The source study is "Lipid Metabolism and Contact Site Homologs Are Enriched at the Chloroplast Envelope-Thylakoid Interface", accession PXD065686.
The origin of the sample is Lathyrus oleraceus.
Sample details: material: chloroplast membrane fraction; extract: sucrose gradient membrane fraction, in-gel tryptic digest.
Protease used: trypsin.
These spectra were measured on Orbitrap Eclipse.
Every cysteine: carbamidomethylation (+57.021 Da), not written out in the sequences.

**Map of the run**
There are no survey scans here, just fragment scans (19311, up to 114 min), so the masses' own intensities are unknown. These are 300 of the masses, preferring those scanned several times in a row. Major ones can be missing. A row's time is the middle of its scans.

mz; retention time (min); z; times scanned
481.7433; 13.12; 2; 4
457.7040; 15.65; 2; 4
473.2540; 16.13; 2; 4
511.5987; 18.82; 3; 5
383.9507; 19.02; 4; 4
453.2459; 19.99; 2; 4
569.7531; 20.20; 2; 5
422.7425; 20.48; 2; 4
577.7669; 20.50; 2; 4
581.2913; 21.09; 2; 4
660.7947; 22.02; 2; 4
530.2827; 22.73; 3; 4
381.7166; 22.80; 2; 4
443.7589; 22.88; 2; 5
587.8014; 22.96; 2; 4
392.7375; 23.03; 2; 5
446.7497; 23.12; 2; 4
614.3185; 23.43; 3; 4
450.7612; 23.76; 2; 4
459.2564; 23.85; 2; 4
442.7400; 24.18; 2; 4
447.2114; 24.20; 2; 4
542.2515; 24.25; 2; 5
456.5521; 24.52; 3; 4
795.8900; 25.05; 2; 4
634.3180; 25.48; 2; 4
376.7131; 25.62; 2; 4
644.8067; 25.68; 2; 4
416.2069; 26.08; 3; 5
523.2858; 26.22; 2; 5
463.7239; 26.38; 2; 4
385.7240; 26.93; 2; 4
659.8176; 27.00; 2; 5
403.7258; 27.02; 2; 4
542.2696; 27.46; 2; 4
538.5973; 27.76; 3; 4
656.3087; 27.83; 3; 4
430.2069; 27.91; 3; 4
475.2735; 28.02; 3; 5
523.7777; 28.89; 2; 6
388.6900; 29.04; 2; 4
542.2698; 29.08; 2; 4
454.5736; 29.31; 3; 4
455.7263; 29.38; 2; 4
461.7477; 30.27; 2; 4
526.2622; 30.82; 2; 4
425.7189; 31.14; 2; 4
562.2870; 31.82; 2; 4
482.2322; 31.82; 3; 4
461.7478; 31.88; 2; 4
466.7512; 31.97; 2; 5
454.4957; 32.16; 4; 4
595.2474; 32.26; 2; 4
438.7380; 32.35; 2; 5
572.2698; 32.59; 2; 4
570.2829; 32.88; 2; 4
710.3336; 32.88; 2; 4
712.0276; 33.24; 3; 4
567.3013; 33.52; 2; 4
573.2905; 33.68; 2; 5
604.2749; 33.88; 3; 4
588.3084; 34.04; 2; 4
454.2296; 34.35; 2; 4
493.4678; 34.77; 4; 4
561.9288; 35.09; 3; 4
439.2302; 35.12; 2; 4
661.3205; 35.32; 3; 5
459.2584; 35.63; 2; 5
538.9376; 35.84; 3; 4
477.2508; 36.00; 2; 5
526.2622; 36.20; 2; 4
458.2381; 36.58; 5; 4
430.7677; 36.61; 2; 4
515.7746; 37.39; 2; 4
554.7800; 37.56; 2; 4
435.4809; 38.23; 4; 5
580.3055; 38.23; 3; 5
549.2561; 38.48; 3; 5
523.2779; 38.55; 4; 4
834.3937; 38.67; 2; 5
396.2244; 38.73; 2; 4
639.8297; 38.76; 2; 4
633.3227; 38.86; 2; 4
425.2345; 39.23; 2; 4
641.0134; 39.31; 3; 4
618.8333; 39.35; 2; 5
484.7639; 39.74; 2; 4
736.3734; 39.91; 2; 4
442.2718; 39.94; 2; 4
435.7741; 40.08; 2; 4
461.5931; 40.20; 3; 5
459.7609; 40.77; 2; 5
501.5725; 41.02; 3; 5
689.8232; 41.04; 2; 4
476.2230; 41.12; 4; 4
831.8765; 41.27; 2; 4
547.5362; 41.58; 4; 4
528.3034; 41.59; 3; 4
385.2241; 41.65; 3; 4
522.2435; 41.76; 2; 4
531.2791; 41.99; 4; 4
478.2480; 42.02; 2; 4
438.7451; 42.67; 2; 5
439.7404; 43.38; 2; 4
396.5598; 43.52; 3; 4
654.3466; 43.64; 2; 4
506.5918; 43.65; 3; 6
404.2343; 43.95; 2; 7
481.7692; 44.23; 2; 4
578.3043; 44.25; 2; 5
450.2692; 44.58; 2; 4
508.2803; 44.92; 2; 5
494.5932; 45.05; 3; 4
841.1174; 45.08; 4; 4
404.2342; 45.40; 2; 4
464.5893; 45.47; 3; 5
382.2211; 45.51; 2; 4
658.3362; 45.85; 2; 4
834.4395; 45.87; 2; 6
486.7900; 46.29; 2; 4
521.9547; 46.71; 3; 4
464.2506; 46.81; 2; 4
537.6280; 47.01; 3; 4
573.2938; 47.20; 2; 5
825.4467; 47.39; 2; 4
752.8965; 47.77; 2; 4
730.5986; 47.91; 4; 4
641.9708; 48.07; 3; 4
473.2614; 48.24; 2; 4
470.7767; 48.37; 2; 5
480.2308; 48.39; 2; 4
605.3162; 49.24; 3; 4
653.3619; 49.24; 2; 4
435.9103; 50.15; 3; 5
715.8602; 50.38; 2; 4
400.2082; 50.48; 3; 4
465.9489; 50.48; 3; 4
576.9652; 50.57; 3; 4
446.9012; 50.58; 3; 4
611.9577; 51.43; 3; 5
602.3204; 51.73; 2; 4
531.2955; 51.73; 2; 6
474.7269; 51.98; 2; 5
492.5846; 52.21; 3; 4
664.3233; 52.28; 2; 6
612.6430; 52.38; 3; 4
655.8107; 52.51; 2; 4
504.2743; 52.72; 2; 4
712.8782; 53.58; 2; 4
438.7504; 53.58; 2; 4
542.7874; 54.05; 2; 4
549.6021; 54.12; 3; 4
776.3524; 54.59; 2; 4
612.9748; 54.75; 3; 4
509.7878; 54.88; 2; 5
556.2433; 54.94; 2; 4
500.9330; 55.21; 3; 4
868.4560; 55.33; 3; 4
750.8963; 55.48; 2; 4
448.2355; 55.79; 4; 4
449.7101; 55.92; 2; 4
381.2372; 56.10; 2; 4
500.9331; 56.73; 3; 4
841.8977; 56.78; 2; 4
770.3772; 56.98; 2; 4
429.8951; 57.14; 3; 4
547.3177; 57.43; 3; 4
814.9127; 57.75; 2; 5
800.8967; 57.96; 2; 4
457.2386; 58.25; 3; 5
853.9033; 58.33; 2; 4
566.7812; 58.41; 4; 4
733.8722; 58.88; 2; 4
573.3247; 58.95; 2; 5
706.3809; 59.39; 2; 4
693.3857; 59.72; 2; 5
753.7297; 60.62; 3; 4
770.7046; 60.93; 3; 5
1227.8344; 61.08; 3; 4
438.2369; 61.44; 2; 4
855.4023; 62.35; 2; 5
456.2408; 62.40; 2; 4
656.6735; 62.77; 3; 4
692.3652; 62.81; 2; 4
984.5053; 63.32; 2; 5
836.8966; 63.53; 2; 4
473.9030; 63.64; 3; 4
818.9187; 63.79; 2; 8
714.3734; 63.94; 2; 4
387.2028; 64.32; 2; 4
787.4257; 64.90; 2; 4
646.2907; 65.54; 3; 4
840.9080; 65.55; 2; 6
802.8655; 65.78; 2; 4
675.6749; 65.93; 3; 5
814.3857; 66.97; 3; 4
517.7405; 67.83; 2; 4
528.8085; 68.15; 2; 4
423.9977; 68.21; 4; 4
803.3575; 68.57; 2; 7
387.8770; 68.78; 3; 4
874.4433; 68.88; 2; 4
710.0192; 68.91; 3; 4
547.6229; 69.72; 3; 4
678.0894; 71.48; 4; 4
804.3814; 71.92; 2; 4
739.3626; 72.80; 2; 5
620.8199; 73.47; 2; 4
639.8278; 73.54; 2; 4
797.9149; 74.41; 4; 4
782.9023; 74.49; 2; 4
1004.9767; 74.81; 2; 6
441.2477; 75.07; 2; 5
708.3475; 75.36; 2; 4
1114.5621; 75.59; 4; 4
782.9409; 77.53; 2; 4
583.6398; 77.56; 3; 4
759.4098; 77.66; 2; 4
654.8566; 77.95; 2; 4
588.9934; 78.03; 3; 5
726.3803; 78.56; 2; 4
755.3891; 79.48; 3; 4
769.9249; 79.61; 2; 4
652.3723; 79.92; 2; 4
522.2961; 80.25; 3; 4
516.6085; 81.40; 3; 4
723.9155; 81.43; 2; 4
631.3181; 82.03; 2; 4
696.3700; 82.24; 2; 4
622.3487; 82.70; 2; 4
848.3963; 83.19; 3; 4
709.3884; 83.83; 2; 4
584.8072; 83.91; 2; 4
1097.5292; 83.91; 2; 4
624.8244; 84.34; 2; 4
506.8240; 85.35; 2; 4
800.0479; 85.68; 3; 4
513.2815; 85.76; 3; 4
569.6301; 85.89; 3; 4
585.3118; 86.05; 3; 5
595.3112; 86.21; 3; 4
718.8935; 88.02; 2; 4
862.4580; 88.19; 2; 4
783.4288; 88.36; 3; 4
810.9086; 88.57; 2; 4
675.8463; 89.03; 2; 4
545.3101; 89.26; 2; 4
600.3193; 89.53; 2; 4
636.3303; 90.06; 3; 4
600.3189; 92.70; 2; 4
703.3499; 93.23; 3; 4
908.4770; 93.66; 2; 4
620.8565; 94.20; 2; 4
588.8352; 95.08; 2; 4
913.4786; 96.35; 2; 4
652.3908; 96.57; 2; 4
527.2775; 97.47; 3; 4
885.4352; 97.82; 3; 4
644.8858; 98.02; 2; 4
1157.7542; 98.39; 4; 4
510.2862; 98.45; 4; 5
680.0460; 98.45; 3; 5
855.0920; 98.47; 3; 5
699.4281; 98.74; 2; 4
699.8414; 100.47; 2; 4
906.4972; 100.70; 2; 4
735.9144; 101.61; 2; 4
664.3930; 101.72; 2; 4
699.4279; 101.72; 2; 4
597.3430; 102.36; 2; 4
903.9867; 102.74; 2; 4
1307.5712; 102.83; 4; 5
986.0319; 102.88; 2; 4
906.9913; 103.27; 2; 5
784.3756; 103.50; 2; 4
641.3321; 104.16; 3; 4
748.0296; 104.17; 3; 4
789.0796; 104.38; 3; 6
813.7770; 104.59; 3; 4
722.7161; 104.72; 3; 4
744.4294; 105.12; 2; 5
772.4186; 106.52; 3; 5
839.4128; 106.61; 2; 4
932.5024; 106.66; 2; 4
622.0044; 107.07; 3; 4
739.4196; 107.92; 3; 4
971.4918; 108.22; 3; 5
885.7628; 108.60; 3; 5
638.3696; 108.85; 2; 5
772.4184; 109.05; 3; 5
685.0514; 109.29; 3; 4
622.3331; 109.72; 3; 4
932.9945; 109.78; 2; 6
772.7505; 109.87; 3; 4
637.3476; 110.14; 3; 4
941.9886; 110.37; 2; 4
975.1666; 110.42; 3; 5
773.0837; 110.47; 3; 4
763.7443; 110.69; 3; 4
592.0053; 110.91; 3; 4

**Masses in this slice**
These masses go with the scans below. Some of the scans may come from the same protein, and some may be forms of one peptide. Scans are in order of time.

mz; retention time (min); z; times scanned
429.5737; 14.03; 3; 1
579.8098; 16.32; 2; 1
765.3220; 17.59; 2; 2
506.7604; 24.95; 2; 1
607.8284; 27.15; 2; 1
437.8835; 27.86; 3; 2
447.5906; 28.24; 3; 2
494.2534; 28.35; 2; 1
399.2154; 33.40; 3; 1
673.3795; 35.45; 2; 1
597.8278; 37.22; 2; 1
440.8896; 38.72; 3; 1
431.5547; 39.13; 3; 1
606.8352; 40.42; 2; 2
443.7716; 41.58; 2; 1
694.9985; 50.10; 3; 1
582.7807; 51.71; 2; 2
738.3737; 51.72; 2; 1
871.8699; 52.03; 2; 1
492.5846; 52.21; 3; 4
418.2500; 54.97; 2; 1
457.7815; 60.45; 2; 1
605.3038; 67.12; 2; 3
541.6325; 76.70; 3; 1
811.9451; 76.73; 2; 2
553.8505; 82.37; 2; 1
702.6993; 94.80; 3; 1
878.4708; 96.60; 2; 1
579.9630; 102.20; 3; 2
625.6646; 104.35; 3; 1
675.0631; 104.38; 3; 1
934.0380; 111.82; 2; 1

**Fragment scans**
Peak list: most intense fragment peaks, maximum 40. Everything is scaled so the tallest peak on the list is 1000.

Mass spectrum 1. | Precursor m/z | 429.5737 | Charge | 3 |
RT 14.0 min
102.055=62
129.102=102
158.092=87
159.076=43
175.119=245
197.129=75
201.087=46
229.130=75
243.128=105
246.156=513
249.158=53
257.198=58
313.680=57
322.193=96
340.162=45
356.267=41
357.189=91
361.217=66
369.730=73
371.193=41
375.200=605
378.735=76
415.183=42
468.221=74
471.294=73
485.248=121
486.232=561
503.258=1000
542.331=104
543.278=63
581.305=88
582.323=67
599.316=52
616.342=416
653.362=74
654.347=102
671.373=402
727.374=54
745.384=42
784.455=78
Interpreted peaks:
175.119,y1
246.156,y2
375.200,y3
503.258,y4
616.342,y5
745.384,y6
257.198,b2
129.102,b2++
356.267,b3
471.294,b4
542.331,b5
671.373,b6
784.455,b7
158.092,y1-NH3
229.130,y2-NH3
357.189,y3-H2O
485.248,y4-H2O
486.232,y4-NH3
243.128,y4-H2O++
599.316,y5-NH3
727.374,y6-H2O
653.362,b6-H2O
654.347,b6-NH3
201.087,int. AE
371.193,int. ELQ
415.183,int. VDAE
102.055,imm. E
Candidate: KKVDAELQEAR
Estimated confidence: 0.99
Other candidates: none in contention

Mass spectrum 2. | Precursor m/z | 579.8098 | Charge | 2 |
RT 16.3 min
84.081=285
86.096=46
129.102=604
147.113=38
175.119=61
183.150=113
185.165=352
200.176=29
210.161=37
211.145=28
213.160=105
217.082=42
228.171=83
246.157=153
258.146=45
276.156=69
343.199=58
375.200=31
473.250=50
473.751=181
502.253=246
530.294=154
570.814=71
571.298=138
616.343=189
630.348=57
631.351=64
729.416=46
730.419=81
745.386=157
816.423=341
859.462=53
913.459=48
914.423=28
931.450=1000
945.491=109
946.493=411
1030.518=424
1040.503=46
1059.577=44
Relative to scan 1, the neutral mass is about 128.09 Da lighter. Recurring here: scan 1's y1, y2, y3, y5 and y6. Shifted by that mass: that scan's b3 to 228.171 (b2 here), b4 to 343.199 (b3 here).
Interpreted peaks:
175.119,y1
246.157,y2
375.200,y3
616.343,y5
745.386,y6
816.423,y7
931.450,y8
1030.518,y9
228.171,b2
343.199,b3
913.459,b8
914.423,y8-NH3
210.161,b2-H2O
211.145,b2-NH3
200.176,a2
571.298,precursor-NH3++
84.081,imm. K-NH3
86.096,imm. L/I
Candidate: KVDAELQEAR
Estimated confidence: 0.99
Other candidates: none in contention
Probably mixed in: VLSEVKPEEK, 2+, precursor 579.32. Ions: y1 147.113, b2 213.160, y2 276.156, y4 502.253, y5 630.348, y6 729.416, y8 945.491

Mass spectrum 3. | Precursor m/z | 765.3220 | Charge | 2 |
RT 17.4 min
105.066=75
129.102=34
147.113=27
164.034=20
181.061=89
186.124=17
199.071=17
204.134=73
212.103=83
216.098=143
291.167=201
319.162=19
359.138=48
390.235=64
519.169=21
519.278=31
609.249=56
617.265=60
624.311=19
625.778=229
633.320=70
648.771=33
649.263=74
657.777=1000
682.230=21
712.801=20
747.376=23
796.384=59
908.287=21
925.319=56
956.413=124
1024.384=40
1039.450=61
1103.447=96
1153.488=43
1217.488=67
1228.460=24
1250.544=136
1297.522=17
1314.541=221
Interpreted peaks:
147.113,y1
204.134,y2
291.167,y3
390.235,y4
519.278,y5
633.320,y6
796.384,y7
956.413,y8
1103.447,y9
1217.488,y10
609.249,y10++
1314.541,y11
657.777,y11++
216.098,b2
129.102,y1-H2O
186.124,y2-H2O
1039.450,y9-CH4SO
1153.488,y10-CH4SO
1250.544,y11-CH4SO
1297.522,y11-NH3
625.778,y11-CH4SO++
648.771,y11-H2O++
649.263,y11-NH3++
712.801,y12-H2O++
199.071,b2-NH3
212.103,int. PN
359.138,int. PNM(ox)
519.169,int. PNM(ox)C
682.230,int. PNM(ox)CY
Candidate: SQPNM(ox)CYNEVSGK
Estimated confidence: 0.99
Other candidates: none in contention

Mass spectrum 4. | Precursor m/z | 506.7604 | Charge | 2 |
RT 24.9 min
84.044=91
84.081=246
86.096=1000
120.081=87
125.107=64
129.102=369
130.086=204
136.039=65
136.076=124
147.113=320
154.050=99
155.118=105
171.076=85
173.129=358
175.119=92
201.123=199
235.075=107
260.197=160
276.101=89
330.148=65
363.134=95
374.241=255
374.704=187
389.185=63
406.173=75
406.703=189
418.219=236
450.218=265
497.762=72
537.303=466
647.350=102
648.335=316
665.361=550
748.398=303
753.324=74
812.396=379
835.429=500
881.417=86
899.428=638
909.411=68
Interpreted peaks:
147.113,y1
260.197,y2
374.241,y3
537.303,y4
665.361,y5
812.396,y6
406.703,y6++
899.428,y7
450.218,y7++
201.123,b2
753.324,b6
129.102,y1-H2O
130.086,y1-NH3
648.335,y5-NH3
748.398,y6-CH4SO
374.704,y6-CH4SO++
835.429,y7-CH4SO
881.417,y7-H2O
418.219,y7-CH4SO++
330.148,b3-H2O
173.129,a2
235.075,int. SM(ox)
276.101,int. M(ox)Q
363.134,int. SM(ox)Q
406.173,int. QYN
84.044,imm. Q-NH3
84.081,imm. K-NH3
86.096,imm. L/I
136.076,imm. Y
Candidate: LSM(ox)QYNLK
Estimated confidence: 0.99
Other candidates: none in contention

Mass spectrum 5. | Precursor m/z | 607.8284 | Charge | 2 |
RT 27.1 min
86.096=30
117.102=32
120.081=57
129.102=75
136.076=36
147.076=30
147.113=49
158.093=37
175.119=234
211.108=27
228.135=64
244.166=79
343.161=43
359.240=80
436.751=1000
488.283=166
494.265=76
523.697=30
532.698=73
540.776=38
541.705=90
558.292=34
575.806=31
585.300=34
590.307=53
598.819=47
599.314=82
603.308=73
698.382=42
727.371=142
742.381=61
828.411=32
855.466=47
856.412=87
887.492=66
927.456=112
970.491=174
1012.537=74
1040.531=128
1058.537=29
Interpreted peaks:
175.119,y1
359.240,y3
488.283,y4
603.308,y5
436.751,y7++
494.265,y8++
558.292,y9++
228.135,b2
343.161,b3
727.371,b6
856.412,b7
927.456,b8
1040.531,b9
158.093,y1-NH3
585.300,y5-H2O
742.381,y6-NH3
855.466,y7-NH3
970.491,y8-NH3
211.108,b2-NH3
1012.537,a9
598.819,precursor-H2O++
599.314,precursor-NH3++
86.096,imm. L/I
Candidate: VQDIRDEALR
Estimated confidence: 0.99
Other candidates: none in contention

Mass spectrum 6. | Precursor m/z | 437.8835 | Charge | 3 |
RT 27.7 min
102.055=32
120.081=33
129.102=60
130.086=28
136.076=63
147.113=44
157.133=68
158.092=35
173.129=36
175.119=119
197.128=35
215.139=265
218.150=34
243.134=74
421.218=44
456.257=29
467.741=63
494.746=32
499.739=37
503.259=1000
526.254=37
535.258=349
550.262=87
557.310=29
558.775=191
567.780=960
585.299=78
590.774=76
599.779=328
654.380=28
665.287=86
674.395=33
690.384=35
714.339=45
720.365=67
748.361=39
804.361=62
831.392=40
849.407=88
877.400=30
Interpreted peaks:
175.119,y1
499.739,y7++
535.258,y8++
599.779,y9++
243.134,b2
158.092,y1-NH3
421.218,y3-CH4SO
550.262,y4-CH4SO
665.287,y5-CH4SO
467.741,y7-CH4SO++
503.259,y8-CH4SO++
526.254,y8-H2O++
567.780,y9-CH4SO++
590.774,y9-H2O++
215.139,a2
456.257,int. ALRD
102.055,imm. E
136.076,imm. Y
Candidate: LEALRDEYM(ox)R
Estimated confidence: 0.90
Other candidates: none in contention

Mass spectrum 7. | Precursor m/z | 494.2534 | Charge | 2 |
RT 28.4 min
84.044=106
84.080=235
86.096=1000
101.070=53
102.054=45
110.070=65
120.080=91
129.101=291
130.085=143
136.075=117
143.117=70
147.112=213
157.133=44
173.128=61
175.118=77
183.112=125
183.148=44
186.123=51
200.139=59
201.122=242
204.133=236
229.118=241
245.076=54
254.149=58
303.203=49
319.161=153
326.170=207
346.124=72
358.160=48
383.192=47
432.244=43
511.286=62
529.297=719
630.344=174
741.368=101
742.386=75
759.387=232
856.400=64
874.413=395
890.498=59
Interpreted peaks:
147.112,y1
204.133,y2
319.161,y3
432.244,y4
529.297,y5
630.344,y6
759.387,y7
874.413,y8
229.118,b2
358.160,b3
129.101,y1-H2O
130.085,y1-NH3
186.123,y2-H2O
511.286,y5-H2O
856.400,y8-H2O
201.122,a2
245.076,int. DE
326.170,int. PLD
346.124,int. DET
383.192,int. PLDG
84.044,imm. E-H2O
84.080,imm. K-NH3
86.096,imm. L/I
102.054,imm. E
Candidate: IDETPLDGK
Estimated confidence: 0.99
Other candidates: none in contention

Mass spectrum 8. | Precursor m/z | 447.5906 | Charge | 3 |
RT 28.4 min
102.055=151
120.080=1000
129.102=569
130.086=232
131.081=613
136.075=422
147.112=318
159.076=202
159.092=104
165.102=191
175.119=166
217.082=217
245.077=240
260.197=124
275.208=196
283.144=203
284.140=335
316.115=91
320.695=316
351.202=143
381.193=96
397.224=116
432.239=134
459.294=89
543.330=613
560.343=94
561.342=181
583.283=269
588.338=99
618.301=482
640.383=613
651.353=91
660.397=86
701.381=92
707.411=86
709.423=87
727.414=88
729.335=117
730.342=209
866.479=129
Interpreted peaks:
147.112,y1
260.197,y2
543.330,y4
640.383,y5
320.695,y5++
727.414,y6
129.102,b2++
701.381,b6
130.086,y1-NH3
381.193,int. PPW
397.224,int. PWI
102.055,imm. E
159.092,imm. W
Candidate: KKVEESPPWIK
Estimated confidence: 0.99
Other candidates: none in contention

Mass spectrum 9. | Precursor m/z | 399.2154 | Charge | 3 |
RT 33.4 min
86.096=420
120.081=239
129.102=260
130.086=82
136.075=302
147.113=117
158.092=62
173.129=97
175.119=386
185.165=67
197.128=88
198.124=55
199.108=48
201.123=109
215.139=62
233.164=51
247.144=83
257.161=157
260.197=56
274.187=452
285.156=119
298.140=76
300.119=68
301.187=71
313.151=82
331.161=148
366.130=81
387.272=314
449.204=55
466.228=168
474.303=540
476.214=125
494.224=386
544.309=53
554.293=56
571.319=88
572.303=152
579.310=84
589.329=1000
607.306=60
Interpreted peaks:
175.119,y1
274.187,y2
387.272,y3
474.303,y4
589.329,y5
331.161,b3
494.224,b4
607.306,b5
158.092,y1-NH3
257.161,y2-NH3
571.319,y5-H2O
572.303,y5-NH3
198.124,b2-H2O
199.108,b2-NH3
313.151,b3-H2O
476.214,b4-H2O
466.228,a4
579.310,a5
173.129,int. SI-CO
201.123,int. SI
366.130,int. SDY
86.096,imm. L/I
136.075,imm. Y
Candidate: KSDYIN(deam)SIVR
Estimated confidence: 0.99
Other candidates: none in contention

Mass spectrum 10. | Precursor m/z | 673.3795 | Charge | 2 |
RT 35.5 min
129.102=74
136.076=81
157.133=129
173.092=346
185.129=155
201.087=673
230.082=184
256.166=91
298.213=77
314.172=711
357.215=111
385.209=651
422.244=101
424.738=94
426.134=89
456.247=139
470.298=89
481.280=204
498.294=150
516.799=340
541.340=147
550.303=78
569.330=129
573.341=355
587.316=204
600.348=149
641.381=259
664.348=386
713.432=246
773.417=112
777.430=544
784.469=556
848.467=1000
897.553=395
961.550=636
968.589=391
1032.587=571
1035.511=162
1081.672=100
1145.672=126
Interpreted peaks:
422.244,y3
550.303,y4
664.348,y5
777.430,y6
848.467,y7
424.738,y7++
961.550,y8
481.280,y8++
1032.587,y9
516.799,y9++
1145.672,y10
573.341,y10++
201.087,b2
314.172,b3
385.209,b4
498.294,b5
569.330,b6
129.102,y1-H2O
600.348,y5-CH4SO
713.432,y6-CH4SO
784.469,y7-CH4SO
897.553,y8-CH4SO
968.589,y9-CH4SO
1081.672,y10-CH4SO
541.340,y10-CH4SO++
173.092,a2
357.215,a4
470.298,a5
641.381,precursor-CH4SO++
157.133,int. IA-CO
185.129,int. IA
256.166,int. ALA
298.213,int. IAL
Candidate: AEIALALNQM(ox)KK
Estimated confidence: 0.99
Other candidates: none in contention

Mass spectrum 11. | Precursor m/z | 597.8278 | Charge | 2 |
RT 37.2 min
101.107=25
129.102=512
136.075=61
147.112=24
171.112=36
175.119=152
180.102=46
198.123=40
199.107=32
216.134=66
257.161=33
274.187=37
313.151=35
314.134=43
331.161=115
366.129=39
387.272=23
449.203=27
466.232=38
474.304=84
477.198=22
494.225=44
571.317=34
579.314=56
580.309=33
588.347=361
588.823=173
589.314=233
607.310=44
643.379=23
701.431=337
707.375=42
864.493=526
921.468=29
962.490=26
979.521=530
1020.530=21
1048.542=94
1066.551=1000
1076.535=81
Relative to scan 9, the neutral mass is about 0.98 Da lighter. The peaks in common include that scan's b3, b4, b5, y1, y2, y3 and y4. Moved by the same mass: that scan's y5 to 588.347.
Interpreted peaks:
175.119,y1
274.187,y2
387.272,y3
474.304,y4
588.347,y5
701.431,y6
864.493,y7
979.521,y8
1066.551,y9
216.134,b2
331.161,b3
494.225,b4
607.310,b5
921.468,b8
1020.530,b9
257.161,y2-NH3
571.317,y5-NH3
962.490,y8-NH3
1048.542,y9-H2O
198.123,b2-H2O
199.107,b2-NH3
313.151,b3-H2O
314.134,b3-NH3
477.198,b4-NH3
101.107,a1
466.232,a4
579.314,a5
588.823,precursor-H2O++
589.314,precursor-NH3++
366.129,int. SDY
136.075,imm. Y
Candidate: KSDYINSIVR
Estimated confidence: 0.99
Other candidates: none in contention

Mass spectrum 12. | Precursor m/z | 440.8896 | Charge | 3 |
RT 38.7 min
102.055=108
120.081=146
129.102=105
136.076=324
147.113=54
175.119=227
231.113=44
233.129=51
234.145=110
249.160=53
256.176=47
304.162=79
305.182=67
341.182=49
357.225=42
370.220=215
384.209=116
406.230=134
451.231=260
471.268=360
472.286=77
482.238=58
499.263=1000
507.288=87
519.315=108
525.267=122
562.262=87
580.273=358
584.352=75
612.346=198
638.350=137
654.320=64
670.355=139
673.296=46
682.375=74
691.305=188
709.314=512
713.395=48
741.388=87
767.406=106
Interpreted peaks:
175.119,y1
304.162,y2
451.231,y3
580.273,y4
709.314,y5
256.176,b2
370.220,b3
499.263,b4
612.346,b5
741.388,b6
562.262,y4-H2O
691.305,y5-H2O
120.081,b2-NH3++
482.238,b4-NH3
471.268,a4
584.352,a5
713.395,a6
102.055,imm. E
Candidate: RVNELEEFER
Estimated confidence: 0.99
Other candidates: none in contention

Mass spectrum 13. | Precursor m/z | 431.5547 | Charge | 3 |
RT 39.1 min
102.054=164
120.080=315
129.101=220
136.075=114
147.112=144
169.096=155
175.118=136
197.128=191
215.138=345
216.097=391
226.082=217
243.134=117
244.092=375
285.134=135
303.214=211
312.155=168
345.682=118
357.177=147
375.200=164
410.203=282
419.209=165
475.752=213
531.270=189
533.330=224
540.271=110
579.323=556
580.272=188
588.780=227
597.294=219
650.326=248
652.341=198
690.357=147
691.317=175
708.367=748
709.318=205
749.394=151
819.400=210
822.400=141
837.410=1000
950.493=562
Interpreted peaks:
147.112,y1
303.214,y2
579.323,y4
708.367,y5
837.410,y6
419.209,y6++
950.493,y7
475.752,y7++
540.271,y8++
597.294,y9++
129.101,y1-H2O
690.357,y5-H2O
345.682,y5-H2O++
819.400,y6-H2O
410.203,y6-H2O++
531.270,y8-H2O++
588.780,y9-NH3++
215.138,int. EL-CO
216.097,int. NE-CO
226.082,int. NE-H2O
243.134,int. EL
244.092,int. NE
357.177,int. NEL
102.054,imm. E
120.080,imm. F
Candidate: VNELEEFERK
Estimated confidence: 0.99
Other candidates: none in contention

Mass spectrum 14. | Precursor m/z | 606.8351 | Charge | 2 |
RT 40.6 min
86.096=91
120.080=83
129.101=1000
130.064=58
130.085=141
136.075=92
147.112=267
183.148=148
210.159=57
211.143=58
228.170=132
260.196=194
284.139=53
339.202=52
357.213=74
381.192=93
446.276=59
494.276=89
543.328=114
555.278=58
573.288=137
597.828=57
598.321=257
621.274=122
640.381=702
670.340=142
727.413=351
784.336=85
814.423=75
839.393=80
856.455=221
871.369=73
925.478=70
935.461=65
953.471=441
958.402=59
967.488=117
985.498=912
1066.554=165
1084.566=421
Against scan 8, this peptide measures about 128.09 Da lighter. Shared peaks include that scan's y1, y2, y4, y5 and y6. Shifted by that mass: that scan's b6 to 573.288 (b5 here).
Interpreted peaks:
147.112,y1
260.196,y2
446.276,y3
543.328,y4
640.381,y5
727.413,y6
856.455,y7
985.498,y8
1084.566,y9
228.170,b2
357.213,b3
573.288,b5
670.340,b6
953.471,b8
1066.554,b9
129.101,y1-H2O
130.085,y1-NH3
967.488,y8-H2O
210.159,b2-H2O
211.143,b2-NH3
339.202,b3-H2O
555.278,b5-H2O
935.461,b8-H2O
925.478,a8
597.828,precursor-H2O++
598.321,precursor-NH3++
284.139,int. PW
381.192,int. PPW
494.276,int. PPWI
86.096,imm. L/I
Candidate: KVEESPPWIK
Estimated confidence: 0.99
Other candidates: none in contention

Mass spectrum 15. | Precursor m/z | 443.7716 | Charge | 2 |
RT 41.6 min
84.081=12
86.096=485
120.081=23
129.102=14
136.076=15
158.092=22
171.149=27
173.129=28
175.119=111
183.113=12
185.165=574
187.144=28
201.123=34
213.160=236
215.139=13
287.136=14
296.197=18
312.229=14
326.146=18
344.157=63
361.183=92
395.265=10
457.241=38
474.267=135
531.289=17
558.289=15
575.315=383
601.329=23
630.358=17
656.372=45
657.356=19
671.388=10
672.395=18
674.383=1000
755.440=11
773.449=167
Interpreted peaks:
175.119,y1
575.315,y5
674.383,y6
773.449,y7
213.160,b2
312.229,b3
158.092,y1-NH3
558.289,y5-NH3
656.372,y6-H2O
657.356,y6-NH3
755.440,y7-H2O
185.165,a2
173.129,int. SL-CO
183.113,int. SL-H2O
201.123,int. SL
86.096,imm. L/I
Candidate: LVVEASLR
Estimated confidence: 0.95
Other candidates: none in contention

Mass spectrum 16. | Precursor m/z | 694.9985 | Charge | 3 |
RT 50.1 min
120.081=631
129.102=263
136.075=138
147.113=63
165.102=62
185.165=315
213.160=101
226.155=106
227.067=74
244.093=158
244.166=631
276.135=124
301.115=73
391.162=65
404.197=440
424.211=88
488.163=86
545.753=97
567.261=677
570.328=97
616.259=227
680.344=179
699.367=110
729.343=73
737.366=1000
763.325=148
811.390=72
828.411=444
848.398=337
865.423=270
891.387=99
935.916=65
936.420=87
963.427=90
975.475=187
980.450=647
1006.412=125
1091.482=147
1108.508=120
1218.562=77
Interpreted peaks:
147.113,y1
244.166,y2
404.197,y3
567.261,y4
680.344,y5
737.366,y6
865.423,y7
980.450,y8
1108.508,y9
935.916,y15++
213.160,b2
570.328,b5
699.367,b6
828.411,b7
975.475,b8
1218.562,b10
129.102,y1-H2O
226.155,y2-H2O
848.398,y7-NH3
963.427,y8-NH3
1091.482,y9-NH3
545.753,y9-H2O++
811.390,b7-NH3
185.165,a2
244.093,int. QD
276.135,int. FQ
301.115,int. DQG
391.162,int. FQD
488.163,int. NDEE
120.081,imm. F
136.075,imm. Y
936.420,y15++ isotope
Candidate: VLKNDEEFQDQGIYCPK
Estimated confidence: 0.99
Other candidates: none in contention

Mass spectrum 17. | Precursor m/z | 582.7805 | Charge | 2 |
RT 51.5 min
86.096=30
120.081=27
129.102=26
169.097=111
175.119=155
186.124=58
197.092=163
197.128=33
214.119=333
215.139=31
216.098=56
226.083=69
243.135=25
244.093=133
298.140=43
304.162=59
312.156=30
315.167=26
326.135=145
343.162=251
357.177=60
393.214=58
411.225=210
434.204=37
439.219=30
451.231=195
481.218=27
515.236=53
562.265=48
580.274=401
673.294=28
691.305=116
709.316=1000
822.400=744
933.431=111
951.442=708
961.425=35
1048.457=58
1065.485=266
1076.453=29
Against scan 13, the neutral mass is about 128.10 Da lighter. Shifted by that mass: that scan's y2 to 175.119 (y1 here), y4 to 451.231 (y3 here), y5 to 580.274 (y4 here), y6 to 709.316 (y5 here), y7 to 822.400 (y6 here).
Interpreted peaks:
175.119,y1
304.162,y2
451.231,y3
580.274,y4
709.316,y5
822.400,y6
951.442,y7
1065.485,y8
214.119,b2
343.162,b3
434.204,y3-NH3
562.265,y4-H2O
691.305,y5-H2O
933.431,y7-H2O
1048.457,y8-NH3
197.092,b2-NH3
326.135,b3-NH3
439.219,b4-NH3
186.124,a2
315.167,a3
215.139,int. EL-CO
216.098,int. NE-CO
226.083,int. NE-H2O
243.135,int. EL
244.093,int. NE
357.177,int. NEL
86.096,imm. L/I
120.081,imm. F
Candidate: VNELEEFER
Estimated confidence: 0.99
Other candidates: none in contention

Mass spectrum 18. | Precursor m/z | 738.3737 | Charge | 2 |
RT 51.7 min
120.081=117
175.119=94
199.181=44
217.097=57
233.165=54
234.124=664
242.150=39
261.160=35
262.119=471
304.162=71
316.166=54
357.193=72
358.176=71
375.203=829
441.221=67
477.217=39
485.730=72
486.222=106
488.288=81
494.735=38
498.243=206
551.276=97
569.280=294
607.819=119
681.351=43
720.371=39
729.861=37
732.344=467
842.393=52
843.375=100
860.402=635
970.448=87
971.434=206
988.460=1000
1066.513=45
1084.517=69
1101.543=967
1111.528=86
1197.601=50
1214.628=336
Interpreted peaks:
175.119,y1
304.162,y2
441.221,y3
498.243,y4
569.280,y5
732.344,y6
860.402,y7
988.460,y8
494.735,y8++
1101.543,y9
551.276,y9++
1214.628,y10
607.819,y10++
681.351,y11++
262.119,b2
375.203,b3
488.288,b4
842.393,y7-H2O
843.375,y7-NH3
970.448,y8-H2O
971.434,y8-NH3
485.730,y8-H2O++
486.222,y8-NH3++
1084.517,y9-NH3
1197.601,y10-NH3
357.193,b3-H2O
358.176,b3-NH3
234.124,a2
729.861,precursor-NH3++
233.165,int. FL-CO
242.150,int. LQ
261.160,int. FL
120.081,imm. F
Candidate: NFLLQQYAGHER
Estimated confidence: 0.99
Other candidates: none in contention

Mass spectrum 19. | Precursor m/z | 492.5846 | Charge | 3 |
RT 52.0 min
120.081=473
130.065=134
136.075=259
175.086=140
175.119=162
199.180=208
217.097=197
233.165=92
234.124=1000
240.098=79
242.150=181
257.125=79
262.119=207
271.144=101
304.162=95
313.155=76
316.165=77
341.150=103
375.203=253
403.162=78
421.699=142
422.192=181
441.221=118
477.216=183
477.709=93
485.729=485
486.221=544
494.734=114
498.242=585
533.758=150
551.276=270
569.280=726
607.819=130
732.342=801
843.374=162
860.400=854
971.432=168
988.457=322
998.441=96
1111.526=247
Same neutral mass as scan 18, at another charge and at about the same time. The peaks in common include scan 18's y4, y5, y6, y7, y8, y8++, y9++ and y10++.
Interpreted peaks:
175.119,y1
304.162,y2
441.221,y3
498.242,y4
569.280,y5
732.342,y6
860.400,y7
988.457,y8
494.734,y8++
551.276,y9++
607.819,y10++
262.119,b2
375.203,b3
843.374,y7-NH3
421.699,y7-H2O++
422.192,y7-NH3++
971.432,y8-NH3
485.729,y8-H2O++
486.221,y8-NH3++
234.124,a2
242.150,int. LQ
257.125,int. QQ
120.081,imm. F
136.075,imm. Y
Candidate: NFLLQQYAGHER
Estimated confidence: 0.99
Other candidates: none in contention

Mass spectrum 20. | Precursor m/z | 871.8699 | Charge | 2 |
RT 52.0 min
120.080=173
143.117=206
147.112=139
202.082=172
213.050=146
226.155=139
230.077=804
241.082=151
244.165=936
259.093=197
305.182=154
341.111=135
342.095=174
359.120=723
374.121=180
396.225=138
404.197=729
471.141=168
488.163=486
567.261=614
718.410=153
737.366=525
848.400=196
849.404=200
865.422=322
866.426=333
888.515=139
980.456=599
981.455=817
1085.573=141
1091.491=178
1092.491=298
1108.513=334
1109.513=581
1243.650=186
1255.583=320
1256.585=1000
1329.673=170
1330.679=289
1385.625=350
Against scan 16, this peptide measures about 340.25 Da lighter. The peaks in common include scan 16's y1, y2, y3, y4, y6, y7, y8 and y9. Moved by the same mass: that scan's b5 to 230.077 (b2 here), b6 to 359.120 (b3 here), b7 to 488.163 (b4 here).
Interpreted peaks:
147.112,y1
244.165,y2
404.197,y3
567.261,y4
737.366,y6
865.422,y7
980.456,y8
1108.513,y9
1255.583,y10
230.077,b2
359.120,b3
488.163,b4
226.155,y2-H2O
848.400,y7-NH3
1091.491,y9-NH3
213.050,b2-NH3
341.111,b3-H2O
342.095,b3-NH3
471.141,b4-NH3
202.082,a2
241.082,int. EE-H2O
259.093,int. EE
374.121,int. DEE
120.080,imm. F
849.404,y7-NH3 isotope
866.426,y7 isotope
Candidate: NDEEFQDQGIYCPK
Estimated confidence: 0.99
Other candidates: none in contention

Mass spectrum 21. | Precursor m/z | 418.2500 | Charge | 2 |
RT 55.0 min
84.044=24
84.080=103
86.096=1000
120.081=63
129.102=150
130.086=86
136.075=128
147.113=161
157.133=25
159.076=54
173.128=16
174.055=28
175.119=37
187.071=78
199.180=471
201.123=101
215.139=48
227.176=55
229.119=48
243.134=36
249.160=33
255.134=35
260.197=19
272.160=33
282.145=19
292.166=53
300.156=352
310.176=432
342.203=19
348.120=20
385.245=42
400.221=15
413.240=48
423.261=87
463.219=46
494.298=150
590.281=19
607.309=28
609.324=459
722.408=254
Interpreted peaks:
147.113,y1
310.176,y2
423.261,y3
494.298,y4
609.324,y5
722.408,y6
227.176,b2
342.203,b3
413.240,b4
129.102,y1-H2O
130.086,y1-NH3
292.166,y2-H2O
199.180,a2
385.245,a4
159.076,int. DA-CO
187.071,int. DA
201.123,int. LD-CO
229.119,int. LD
300.156,int. LDA
463.219,int. DALY
84.080,imm. K-NH3
86.096,imm. L/I
136.075,imm. Y
Candidate: LLDALYK
Estimated confidence: 0.99
Other candidates: none in contention

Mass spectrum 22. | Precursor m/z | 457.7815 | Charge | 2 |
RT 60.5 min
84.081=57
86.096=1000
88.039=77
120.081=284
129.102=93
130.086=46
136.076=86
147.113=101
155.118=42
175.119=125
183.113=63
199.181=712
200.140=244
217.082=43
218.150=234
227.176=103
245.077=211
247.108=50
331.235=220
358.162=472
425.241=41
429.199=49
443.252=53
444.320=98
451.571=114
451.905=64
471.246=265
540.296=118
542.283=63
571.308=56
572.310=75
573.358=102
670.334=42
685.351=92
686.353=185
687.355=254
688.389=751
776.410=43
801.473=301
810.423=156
Interpreted peaks:
147.113,y1
218.150,y2
331.235,y3
444.320,y4
573.358,y5
688.389,y6
801.473,y7
227.176,b2
471.246,b4
129.102,y1-H2O
130.086,y1-NH3
200.140,y2-H2O
199.181,a2
443.252,a4
217.082,int. DE-CO
245.077,int. DE
358.162,int. LDE
84.081,imm. K-NH3
86.096,imm. L/I
88.039,imm. D
Candidate: LLDEIIAK
Estimated confidence: 0.99
Other candidates: none in contention

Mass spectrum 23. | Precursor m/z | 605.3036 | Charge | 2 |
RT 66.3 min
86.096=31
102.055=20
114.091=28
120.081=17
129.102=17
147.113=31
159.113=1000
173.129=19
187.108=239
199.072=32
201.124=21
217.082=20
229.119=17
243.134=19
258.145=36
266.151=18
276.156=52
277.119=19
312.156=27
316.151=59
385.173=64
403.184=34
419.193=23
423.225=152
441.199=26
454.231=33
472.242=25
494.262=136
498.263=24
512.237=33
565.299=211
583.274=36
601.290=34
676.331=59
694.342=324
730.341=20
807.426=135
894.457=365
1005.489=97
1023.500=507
Interpreted peaks:
147.113,y1
276.156,y2
423.225,y3
494.262,y4
565.299,y5
694.342,y6
807.426,y7
894.457,y8
1023.500,y9
187.108,b2
316.151,b3
403.184,b4
129.102,y1-H2O
258.145,y2-H2O
676.331,y6-H2O
1005.489,y9-H2O
385.173,b4-H2O
159.113,a2
173.129,int. SI-CO
199.072,int. ES-H2O
201.124,int. SI
217.082,int. ES
229.119,int. VE
243.134,int. IE
277.119,int. FE
419.193,int. EAAF
86.096,imm. L/I
102.055,imm. E
120.081,imm. F
Candidate: SVESIEAAFEK
Estimated confidence: 0.99
Other candidates: none in contention

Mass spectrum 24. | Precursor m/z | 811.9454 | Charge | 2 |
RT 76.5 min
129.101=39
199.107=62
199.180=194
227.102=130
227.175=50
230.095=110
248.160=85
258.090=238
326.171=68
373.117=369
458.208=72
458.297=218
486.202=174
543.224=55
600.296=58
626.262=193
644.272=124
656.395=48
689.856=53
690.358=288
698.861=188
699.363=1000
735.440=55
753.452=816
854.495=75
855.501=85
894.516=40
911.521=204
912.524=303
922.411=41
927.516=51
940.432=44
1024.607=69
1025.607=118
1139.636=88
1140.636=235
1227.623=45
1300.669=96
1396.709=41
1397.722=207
Interpreted peaks:
248.160,y2
458.297,y4
656.395,y6
753.452,y7
854.495,y8
911.521,y9
1024.607,y10
1139.636,y11
1396.709,y13
698.861,y13++
227.175,b2
129.101,y1-H2O
735.440,y7-H2O
689.856,y13-H2O++
690.358,y13-NH3++
199.180,a2
373.117,int. PCD
486.202,int. IPCD
543.224,int. PCDLG
644.272,int. PCDLGT
Candidate: LIPCDLGTPPTPLTK
Estimated confidence: 0.99
Other candidates: none in contention

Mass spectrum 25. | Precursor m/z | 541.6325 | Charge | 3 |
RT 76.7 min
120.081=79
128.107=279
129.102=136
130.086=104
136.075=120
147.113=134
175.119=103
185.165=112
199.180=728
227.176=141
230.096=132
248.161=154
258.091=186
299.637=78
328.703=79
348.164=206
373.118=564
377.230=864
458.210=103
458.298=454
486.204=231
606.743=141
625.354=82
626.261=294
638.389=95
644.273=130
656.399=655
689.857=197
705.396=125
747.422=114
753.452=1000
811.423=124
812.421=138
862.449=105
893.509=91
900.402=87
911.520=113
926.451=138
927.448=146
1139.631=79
Same neutral mass as scan 24, at another charge and at about the same time. The peaks in common include scan 24's b2, y2, y4, y6, y7, y9 and y11.
Interpreted peaks:
147.113,y1
248.161,y2
458.298,y4
656.399,y6
328.703,y6++
753.452,y7
377.230,y7++
911.520,y9
1139.631,y11
227.176,b2
129.102,y1-H2O
130.086,y1-NH3
638.389,y6-H2O
893.509,y9-H2O
689.857,y13-H2O++
199.180,a2
230.096,int. PC-CO
258.091,int. PC
373.118,int. PCD
486.204,int. IPCD
644.273,int. PCDLGT
Candidate: LIPCDLGTPPTPLTK
Estimated confidence: 0.99
Other candidates: none in contention

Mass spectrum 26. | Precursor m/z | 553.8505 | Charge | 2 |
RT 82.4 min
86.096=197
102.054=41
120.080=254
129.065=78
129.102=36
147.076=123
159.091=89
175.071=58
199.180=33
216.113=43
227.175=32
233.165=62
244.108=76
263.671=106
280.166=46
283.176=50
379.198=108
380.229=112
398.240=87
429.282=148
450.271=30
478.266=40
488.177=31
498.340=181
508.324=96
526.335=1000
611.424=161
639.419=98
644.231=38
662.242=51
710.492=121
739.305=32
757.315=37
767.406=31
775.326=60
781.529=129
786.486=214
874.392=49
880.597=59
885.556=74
Interpreted peaks:
498.340,y4
611.424,y5
710.492,y6
781.529,y7
880.597,y8
379.198,b4-H2O
478.266,b5-H2O
102.054,a1
86.096,imm. L/I
Candidate: EPVAVIPILR
Estimated confidence: 0.99
Other candidates: none in contention
Probably mixed in: SSGWEDLVFIPPGKK, 3+, precursor 553.96. Ions: b2 175.071, y4 429.282, y5 526.335, y6 639.419, b6 662.242, b7 775.326, y7 786.486, b8 874.392, y8 885.556

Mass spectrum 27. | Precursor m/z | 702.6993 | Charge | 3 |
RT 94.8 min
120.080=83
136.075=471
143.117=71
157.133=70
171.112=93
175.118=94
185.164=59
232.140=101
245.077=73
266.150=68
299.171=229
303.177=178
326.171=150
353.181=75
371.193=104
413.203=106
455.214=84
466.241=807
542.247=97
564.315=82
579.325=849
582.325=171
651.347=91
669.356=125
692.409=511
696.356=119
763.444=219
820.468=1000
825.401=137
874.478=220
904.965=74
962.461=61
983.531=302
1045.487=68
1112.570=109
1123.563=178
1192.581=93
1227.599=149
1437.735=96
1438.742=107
Interpreted peaks:
175.118,y1
232.140,y2
303.177,y3
466.241,y4
579.325,y5
692.409,y6
763.444,y7
820.468,y8
983.531,y9
1112.570,y10
1227.599,y11
1437.735,y13
171.112,b2
299.171,b3
582.325,b6
669.356,b7
1123.563,b11
564.315,b6-H2O
651.347,b7-H2O
143.117,a2
245.077,int. DE
326.171,int. PLD
371.193,int. PSVS
413.203,int. SPLD
455.214,int. PLDE
136.075,imm. Y
1438.742,y13 isotope
Candidate: VAQPSVSPLDEYGALIYAGR
Estimated confidence: 0.99
Other candidates: none in contention

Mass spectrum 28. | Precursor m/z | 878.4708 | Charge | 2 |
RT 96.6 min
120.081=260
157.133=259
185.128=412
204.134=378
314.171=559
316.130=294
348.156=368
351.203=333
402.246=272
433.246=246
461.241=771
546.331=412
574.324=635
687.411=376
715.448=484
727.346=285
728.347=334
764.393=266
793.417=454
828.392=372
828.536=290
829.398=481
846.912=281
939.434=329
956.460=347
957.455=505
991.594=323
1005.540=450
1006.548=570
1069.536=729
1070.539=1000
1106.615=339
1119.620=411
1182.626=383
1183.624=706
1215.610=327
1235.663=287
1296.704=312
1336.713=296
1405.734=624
Interpreted peaks:
204.134,y2
351.203,y3
727.346,y7
828.392,y8
956.460,y9
1069.536,y10
1182.626,y11
185.128,b2
314.171,b3
461.241,b4
574.324,b5
687.411,b6
1405.734,b13
764.393,y8-CH4SO
939.434,y9-NH3
1005.540,y10-CH4SO
157.133,a2
433.246,a4
546.331,a5
348.156,int. AEF
120.081,imm. F
1006.548,y10-CH4SO isotope
Candidate: LAEFLILQTGM(ox)TAFGK
Estimated confidence: 0.99
Other candidates: none in contention

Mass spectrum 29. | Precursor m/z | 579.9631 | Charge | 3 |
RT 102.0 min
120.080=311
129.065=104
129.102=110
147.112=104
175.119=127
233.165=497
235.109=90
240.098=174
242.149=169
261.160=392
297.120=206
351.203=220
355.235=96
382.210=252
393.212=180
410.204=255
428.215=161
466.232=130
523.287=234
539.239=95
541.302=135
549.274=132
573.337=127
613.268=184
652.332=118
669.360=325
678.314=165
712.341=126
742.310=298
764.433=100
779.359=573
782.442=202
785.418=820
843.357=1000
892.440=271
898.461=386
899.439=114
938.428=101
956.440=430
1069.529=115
Interpreted peaks:
147.112,y1
351.203,y3
466.232,y4
613.268,y5
742.310,y6
843.357,y7
956.440,y8
1069.529,y9
428.215,b4
541.302,b5
669.360,b6
782.442,b7
129.102,y1-H2O
678.314,y6-CH4SO
779.359,y7-CH4SO
892.440,y8-CH4SO
938.428,y8-H2O
240.098,b2-H2O
297.120,b3-H2O
410.204,b4-H2O
523.287,b5-H2O
652.332,b6-NH3
764.433,b7-H2O
242.149,int. LQ
355.235,int. LLQ
120.080,imm. F
Candidate: EQGLLQILTEM(ox)DGFK
Estimated confidence: 0.99
Other candidates: none in contention

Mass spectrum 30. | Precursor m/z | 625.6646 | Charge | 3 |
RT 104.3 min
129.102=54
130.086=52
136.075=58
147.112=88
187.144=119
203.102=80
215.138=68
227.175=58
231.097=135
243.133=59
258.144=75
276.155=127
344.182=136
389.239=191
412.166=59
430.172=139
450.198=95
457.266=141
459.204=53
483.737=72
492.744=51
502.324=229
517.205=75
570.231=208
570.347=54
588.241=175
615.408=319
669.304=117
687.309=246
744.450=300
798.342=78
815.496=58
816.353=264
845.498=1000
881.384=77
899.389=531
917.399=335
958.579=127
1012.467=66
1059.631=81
Interpreted peaks:
147.112,y1
276.155,y2
389.239,y3
502.324,y4
615.408,y5
744.450,y6
845.498,y7
958.579,y8
1059.631,y9
430.172,b3
517.205,b4
588.241,b5
687.309,b6
816.353,b7
917.399,b8
459.204,b8++
129.102,y1-H2O
130.086,y1-NH3
258.144,y2-H2O
412.166,b3-H2O
570.231,b5-H2O
669.304,b6-H2O
798.342,b7-H2O
899.389,b8-H2O
450.198,b8-H2O++
1012.467,b9-H2O
187.144,int. TI-CO
203.102,int. ET-CO
215.138,int. TI
227.175,int. IL
231.097,int. ET
243.133,int. EI
344.182,int. ETI
457.266,int. ITEI
136.075,imm. Y
Candidate: EYHSAVETITEILLEK
Estimated confidence: 0.99
Other candidates: none in contention

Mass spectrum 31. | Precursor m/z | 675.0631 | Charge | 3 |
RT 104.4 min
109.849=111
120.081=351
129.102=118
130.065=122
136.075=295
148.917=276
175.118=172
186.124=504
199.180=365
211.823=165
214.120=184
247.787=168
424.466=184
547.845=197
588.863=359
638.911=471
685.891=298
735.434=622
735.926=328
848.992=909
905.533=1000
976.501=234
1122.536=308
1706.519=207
Interpreted peaks:
175.118,y1
547.845,y9++
685.891,y11++
735.434,y12++
848.992,y14++
905.533,y15++
214.120,b2
186.124,a2
120.081,imm. F
Candidate: NVLNIVEFPPTEIILRR
Estimated confidence: 0.90
Other candidates: none in contention

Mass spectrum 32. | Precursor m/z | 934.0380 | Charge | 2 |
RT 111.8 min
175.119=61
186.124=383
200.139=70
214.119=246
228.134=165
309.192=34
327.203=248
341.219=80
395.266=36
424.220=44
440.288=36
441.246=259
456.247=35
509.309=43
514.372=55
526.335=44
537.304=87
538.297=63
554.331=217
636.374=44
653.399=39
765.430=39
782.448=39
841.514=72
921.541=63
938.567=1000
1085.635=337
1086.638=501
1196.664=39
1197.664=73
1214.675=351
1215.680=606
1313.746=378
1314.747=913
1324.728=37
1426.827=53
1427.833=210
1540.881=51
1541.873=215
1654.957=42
Interpreted peaks:
175.119,y1
514.372,y4
841.514,y7
938.567,y8
1085.635,y9
1214.675,y10
1313.746,y11
1426.827,y12
1540.881,y13
214.119,b2
327.203,b3
441.246,b4
554.331,b5
653.399,b6
782.448,b7
921.541,y8-NH3
1196.664,y10-H2O
309.192,b3-H2O
424.220,b4-NH3
537.304,b5-NH3
636.374,b6-NH3
186.124,a2
526.335,a5
200.139,int. LN-CO
228.134,int. LN
341.219,int. LNI
440.288,int. VLNI
456.247,int. NIVE
Candidate: NVLNIVEFPPTEIILR
Estimated confidence: 0.99
Other candidates: none in contention

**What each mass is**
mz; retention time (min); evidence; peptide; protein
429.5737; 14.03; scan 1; KKVDAELQEAR; ATP synthase subunit b', chloroplastic (A0A9D5B718)
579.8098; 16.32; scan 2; KVDAELQEAR; ATP synthase subunit b', chloroplastic (A0A9D5B718)
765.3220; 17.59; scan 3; SQPNM(ox)CYNEVSGK; Inactive ATP-dependent zinc metalloprotease FTSHI 4 (A0A9D4WMH4)
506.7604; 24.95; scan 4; LSM(ox)QYNLK; Uncharacterized protein (A0A9D4YJA7)
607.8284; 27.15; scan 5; VQDIRDEALR; Inactive ATP-dependent zinc metalloprotease FTSHI 4 (A0A9D4WMH4)
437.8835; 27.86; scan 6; LEALRDEYM(ox)R; Inactive ATP-dependent zinc metalloprotease FTSHI 4 (A0A9D4WMH4)
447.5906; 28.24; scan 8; KKVEESPPWIK; Tyrosine/serine/threonine protein phosphatase (A0A9D4XCS0)
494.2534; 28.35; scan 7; IDETPLDGK; Myb-like domain-containing protein (A0A9D5AGZ2)
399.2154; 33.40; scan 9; KSDYIN(deam)SIVR; Inactive ATP-dependent zinc metalloprotease FTSHI 4 (A0A9D4WMH4)
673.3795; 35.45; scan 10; AEIALALNQM(ox)KK; ATP synthase subunit b', chloroplastic (A0A9D5B718)
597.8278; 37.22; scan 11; KSDYINSIVR; Inactive ATP-dependent zinc metalloprotease FTSHI 4 (A0A9D4WMH4)
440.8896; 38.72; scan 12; RVNELEEFER; Inactive ATP-dependent zinc metalloprotease FTSHI 4 (A0A9D4WMH4)
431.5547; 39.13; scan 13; VNELEEFERK; Inactive ATP-dependent zinc metalloprotease FTSHI 4 (A0A9D4WMH4)
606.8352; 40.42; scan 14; KVEESPPWIK; Tyrosine/serine/threonine protein phosphatase (A0A9D4XCS0)
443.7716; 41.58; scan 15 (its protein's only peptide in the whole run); LVVEASLR; RNase H type-1 domain-containing protein (A0A9D4XC26) (rests on one peptide)
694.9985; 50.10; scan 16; VLKNDEEFQDQGIYCPK; Inactive ATP-dependent zinc metalloprotease FTSHI 4 (A0A9D4WMH4)
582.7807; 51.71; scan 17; VNELEEFER; Inactive ATP-dependent zinc metalloprotease FTSHI 4 (A0A9D4WMH4)
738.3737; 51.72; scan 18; NFLLQQYAGHER; Tyrosine/serine/threonine protein phosphatase (A0A9D4XCS0)
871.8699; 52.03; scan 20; NDEEFQDQGIYCPK; Inactive ATP-dependent zinc metalloprotease FTSHI 4 (A0A9D4WMH4)
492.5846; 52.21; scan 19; NFLLQQYAGHER; Tyrosine/serine/threonine protein phosphatase (A0A9D4XCS0)
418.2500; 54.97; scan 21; LLDALYK; Myb-like domain-containing protein (A0A9D5AGZ2)
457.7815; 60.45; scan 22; LLDEIIAK; Uncharacterized protein (A0A9D4YJA7)
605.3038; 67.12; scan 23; SVESIEAAFEK; Tyrosine/serine/threonine protein phosphatase (A0A9D4XCS0)
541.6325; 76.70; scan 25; LIPCDLGTPPTPLTK; Inactive ATP-dependent zinc metalloprotease FTSHI 4 (A0A9D4WMH4)
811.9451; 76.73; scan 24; LIPCDLGTPPTPLTK; Inactive ATP-dependent zinc metalloprotease FTSHI 4 (A0A9D4WMH4)
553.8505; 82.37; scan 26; EPVAVIPILR; uracil phosphoribosyltransferase (A0A9D5A2K4)
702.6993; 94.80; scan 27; VAQPSVSPLDEYGALIYAGR; Inactive ATP-dependent zinc metalloprotease FTSHI 4 (A0A9D4WMH4)
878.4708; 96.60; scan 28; LAEFLILQTGM(ox)TAFGK; Inactive ATP-dependent zinc metalloprotease FTSHI 4 (A0A9D4WMH4)
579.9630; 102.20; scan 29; EQGLLQILTEM(ox)DGFK; Inactive ATP-dependent zinc metalloprotease FTSHI 4 (A0A9D4WMH4)
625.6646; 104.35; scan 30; EYHSAVETITEILLEK; Inactive ATP-dependent zinc metalloprotease FTSHI 4 (A0A9D4WMH4)
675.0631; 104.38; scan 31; NVLNIVEFPPTEIILRR; Tyrosine/serine/threonine protein phosphatase (A0A9D4XCS0)
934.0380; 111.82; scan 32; NVLNIVEFPPTEIILR; Tyrosine/serine/threonine protein phosphatase (A0A9D4XCS0)

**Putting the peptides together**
- Scans 1, 2 and 10: 3 peptides of ATP synthase subunit b', chloroplastic (KIW84_020201, A0A9D5B718). These scans cover residues 199-210 and 225-235 of its 268 residues.
- Scans 3, 5, 6, 9, 11, 12, 13, 16, 17, 20, 24, 25, 27, 28, 29 and 30: 14 peptides of Inactive ATP-dependent zinc metalloprotease FTSHI 4 (KIW84_051984, A0A9D4WMH4). These scans cover residues 85-95, 258-272, 321-337, 424-438, 602-614, 619-628, 659-674, 691-700, 712-727, 745-764 and 815-824 of its 842 residues.
- Scans 4 and 22: 2 peptides of Uncharacterized protein (KIW84_010165, A0A9D4YJA7). These scans cover residues 228-235 and 560-567 of its 571 residues.
- Scans 7 and 21: 2 peptides of Myb-like domain-containing protein (KIW84_054049, A0A9D5AGZ2). These scans cover residues 239-247 and 585-591 of its 867 residues.
- Scans 8, 14, 18, 19, 23, 31 and 32: 6 peptides of Tyrosine/serine/threonine protein phosphatase (KIW84_041507, A0A9D4XCS0). These scans cover residues 82-104 and 126-153 of its 251 residues.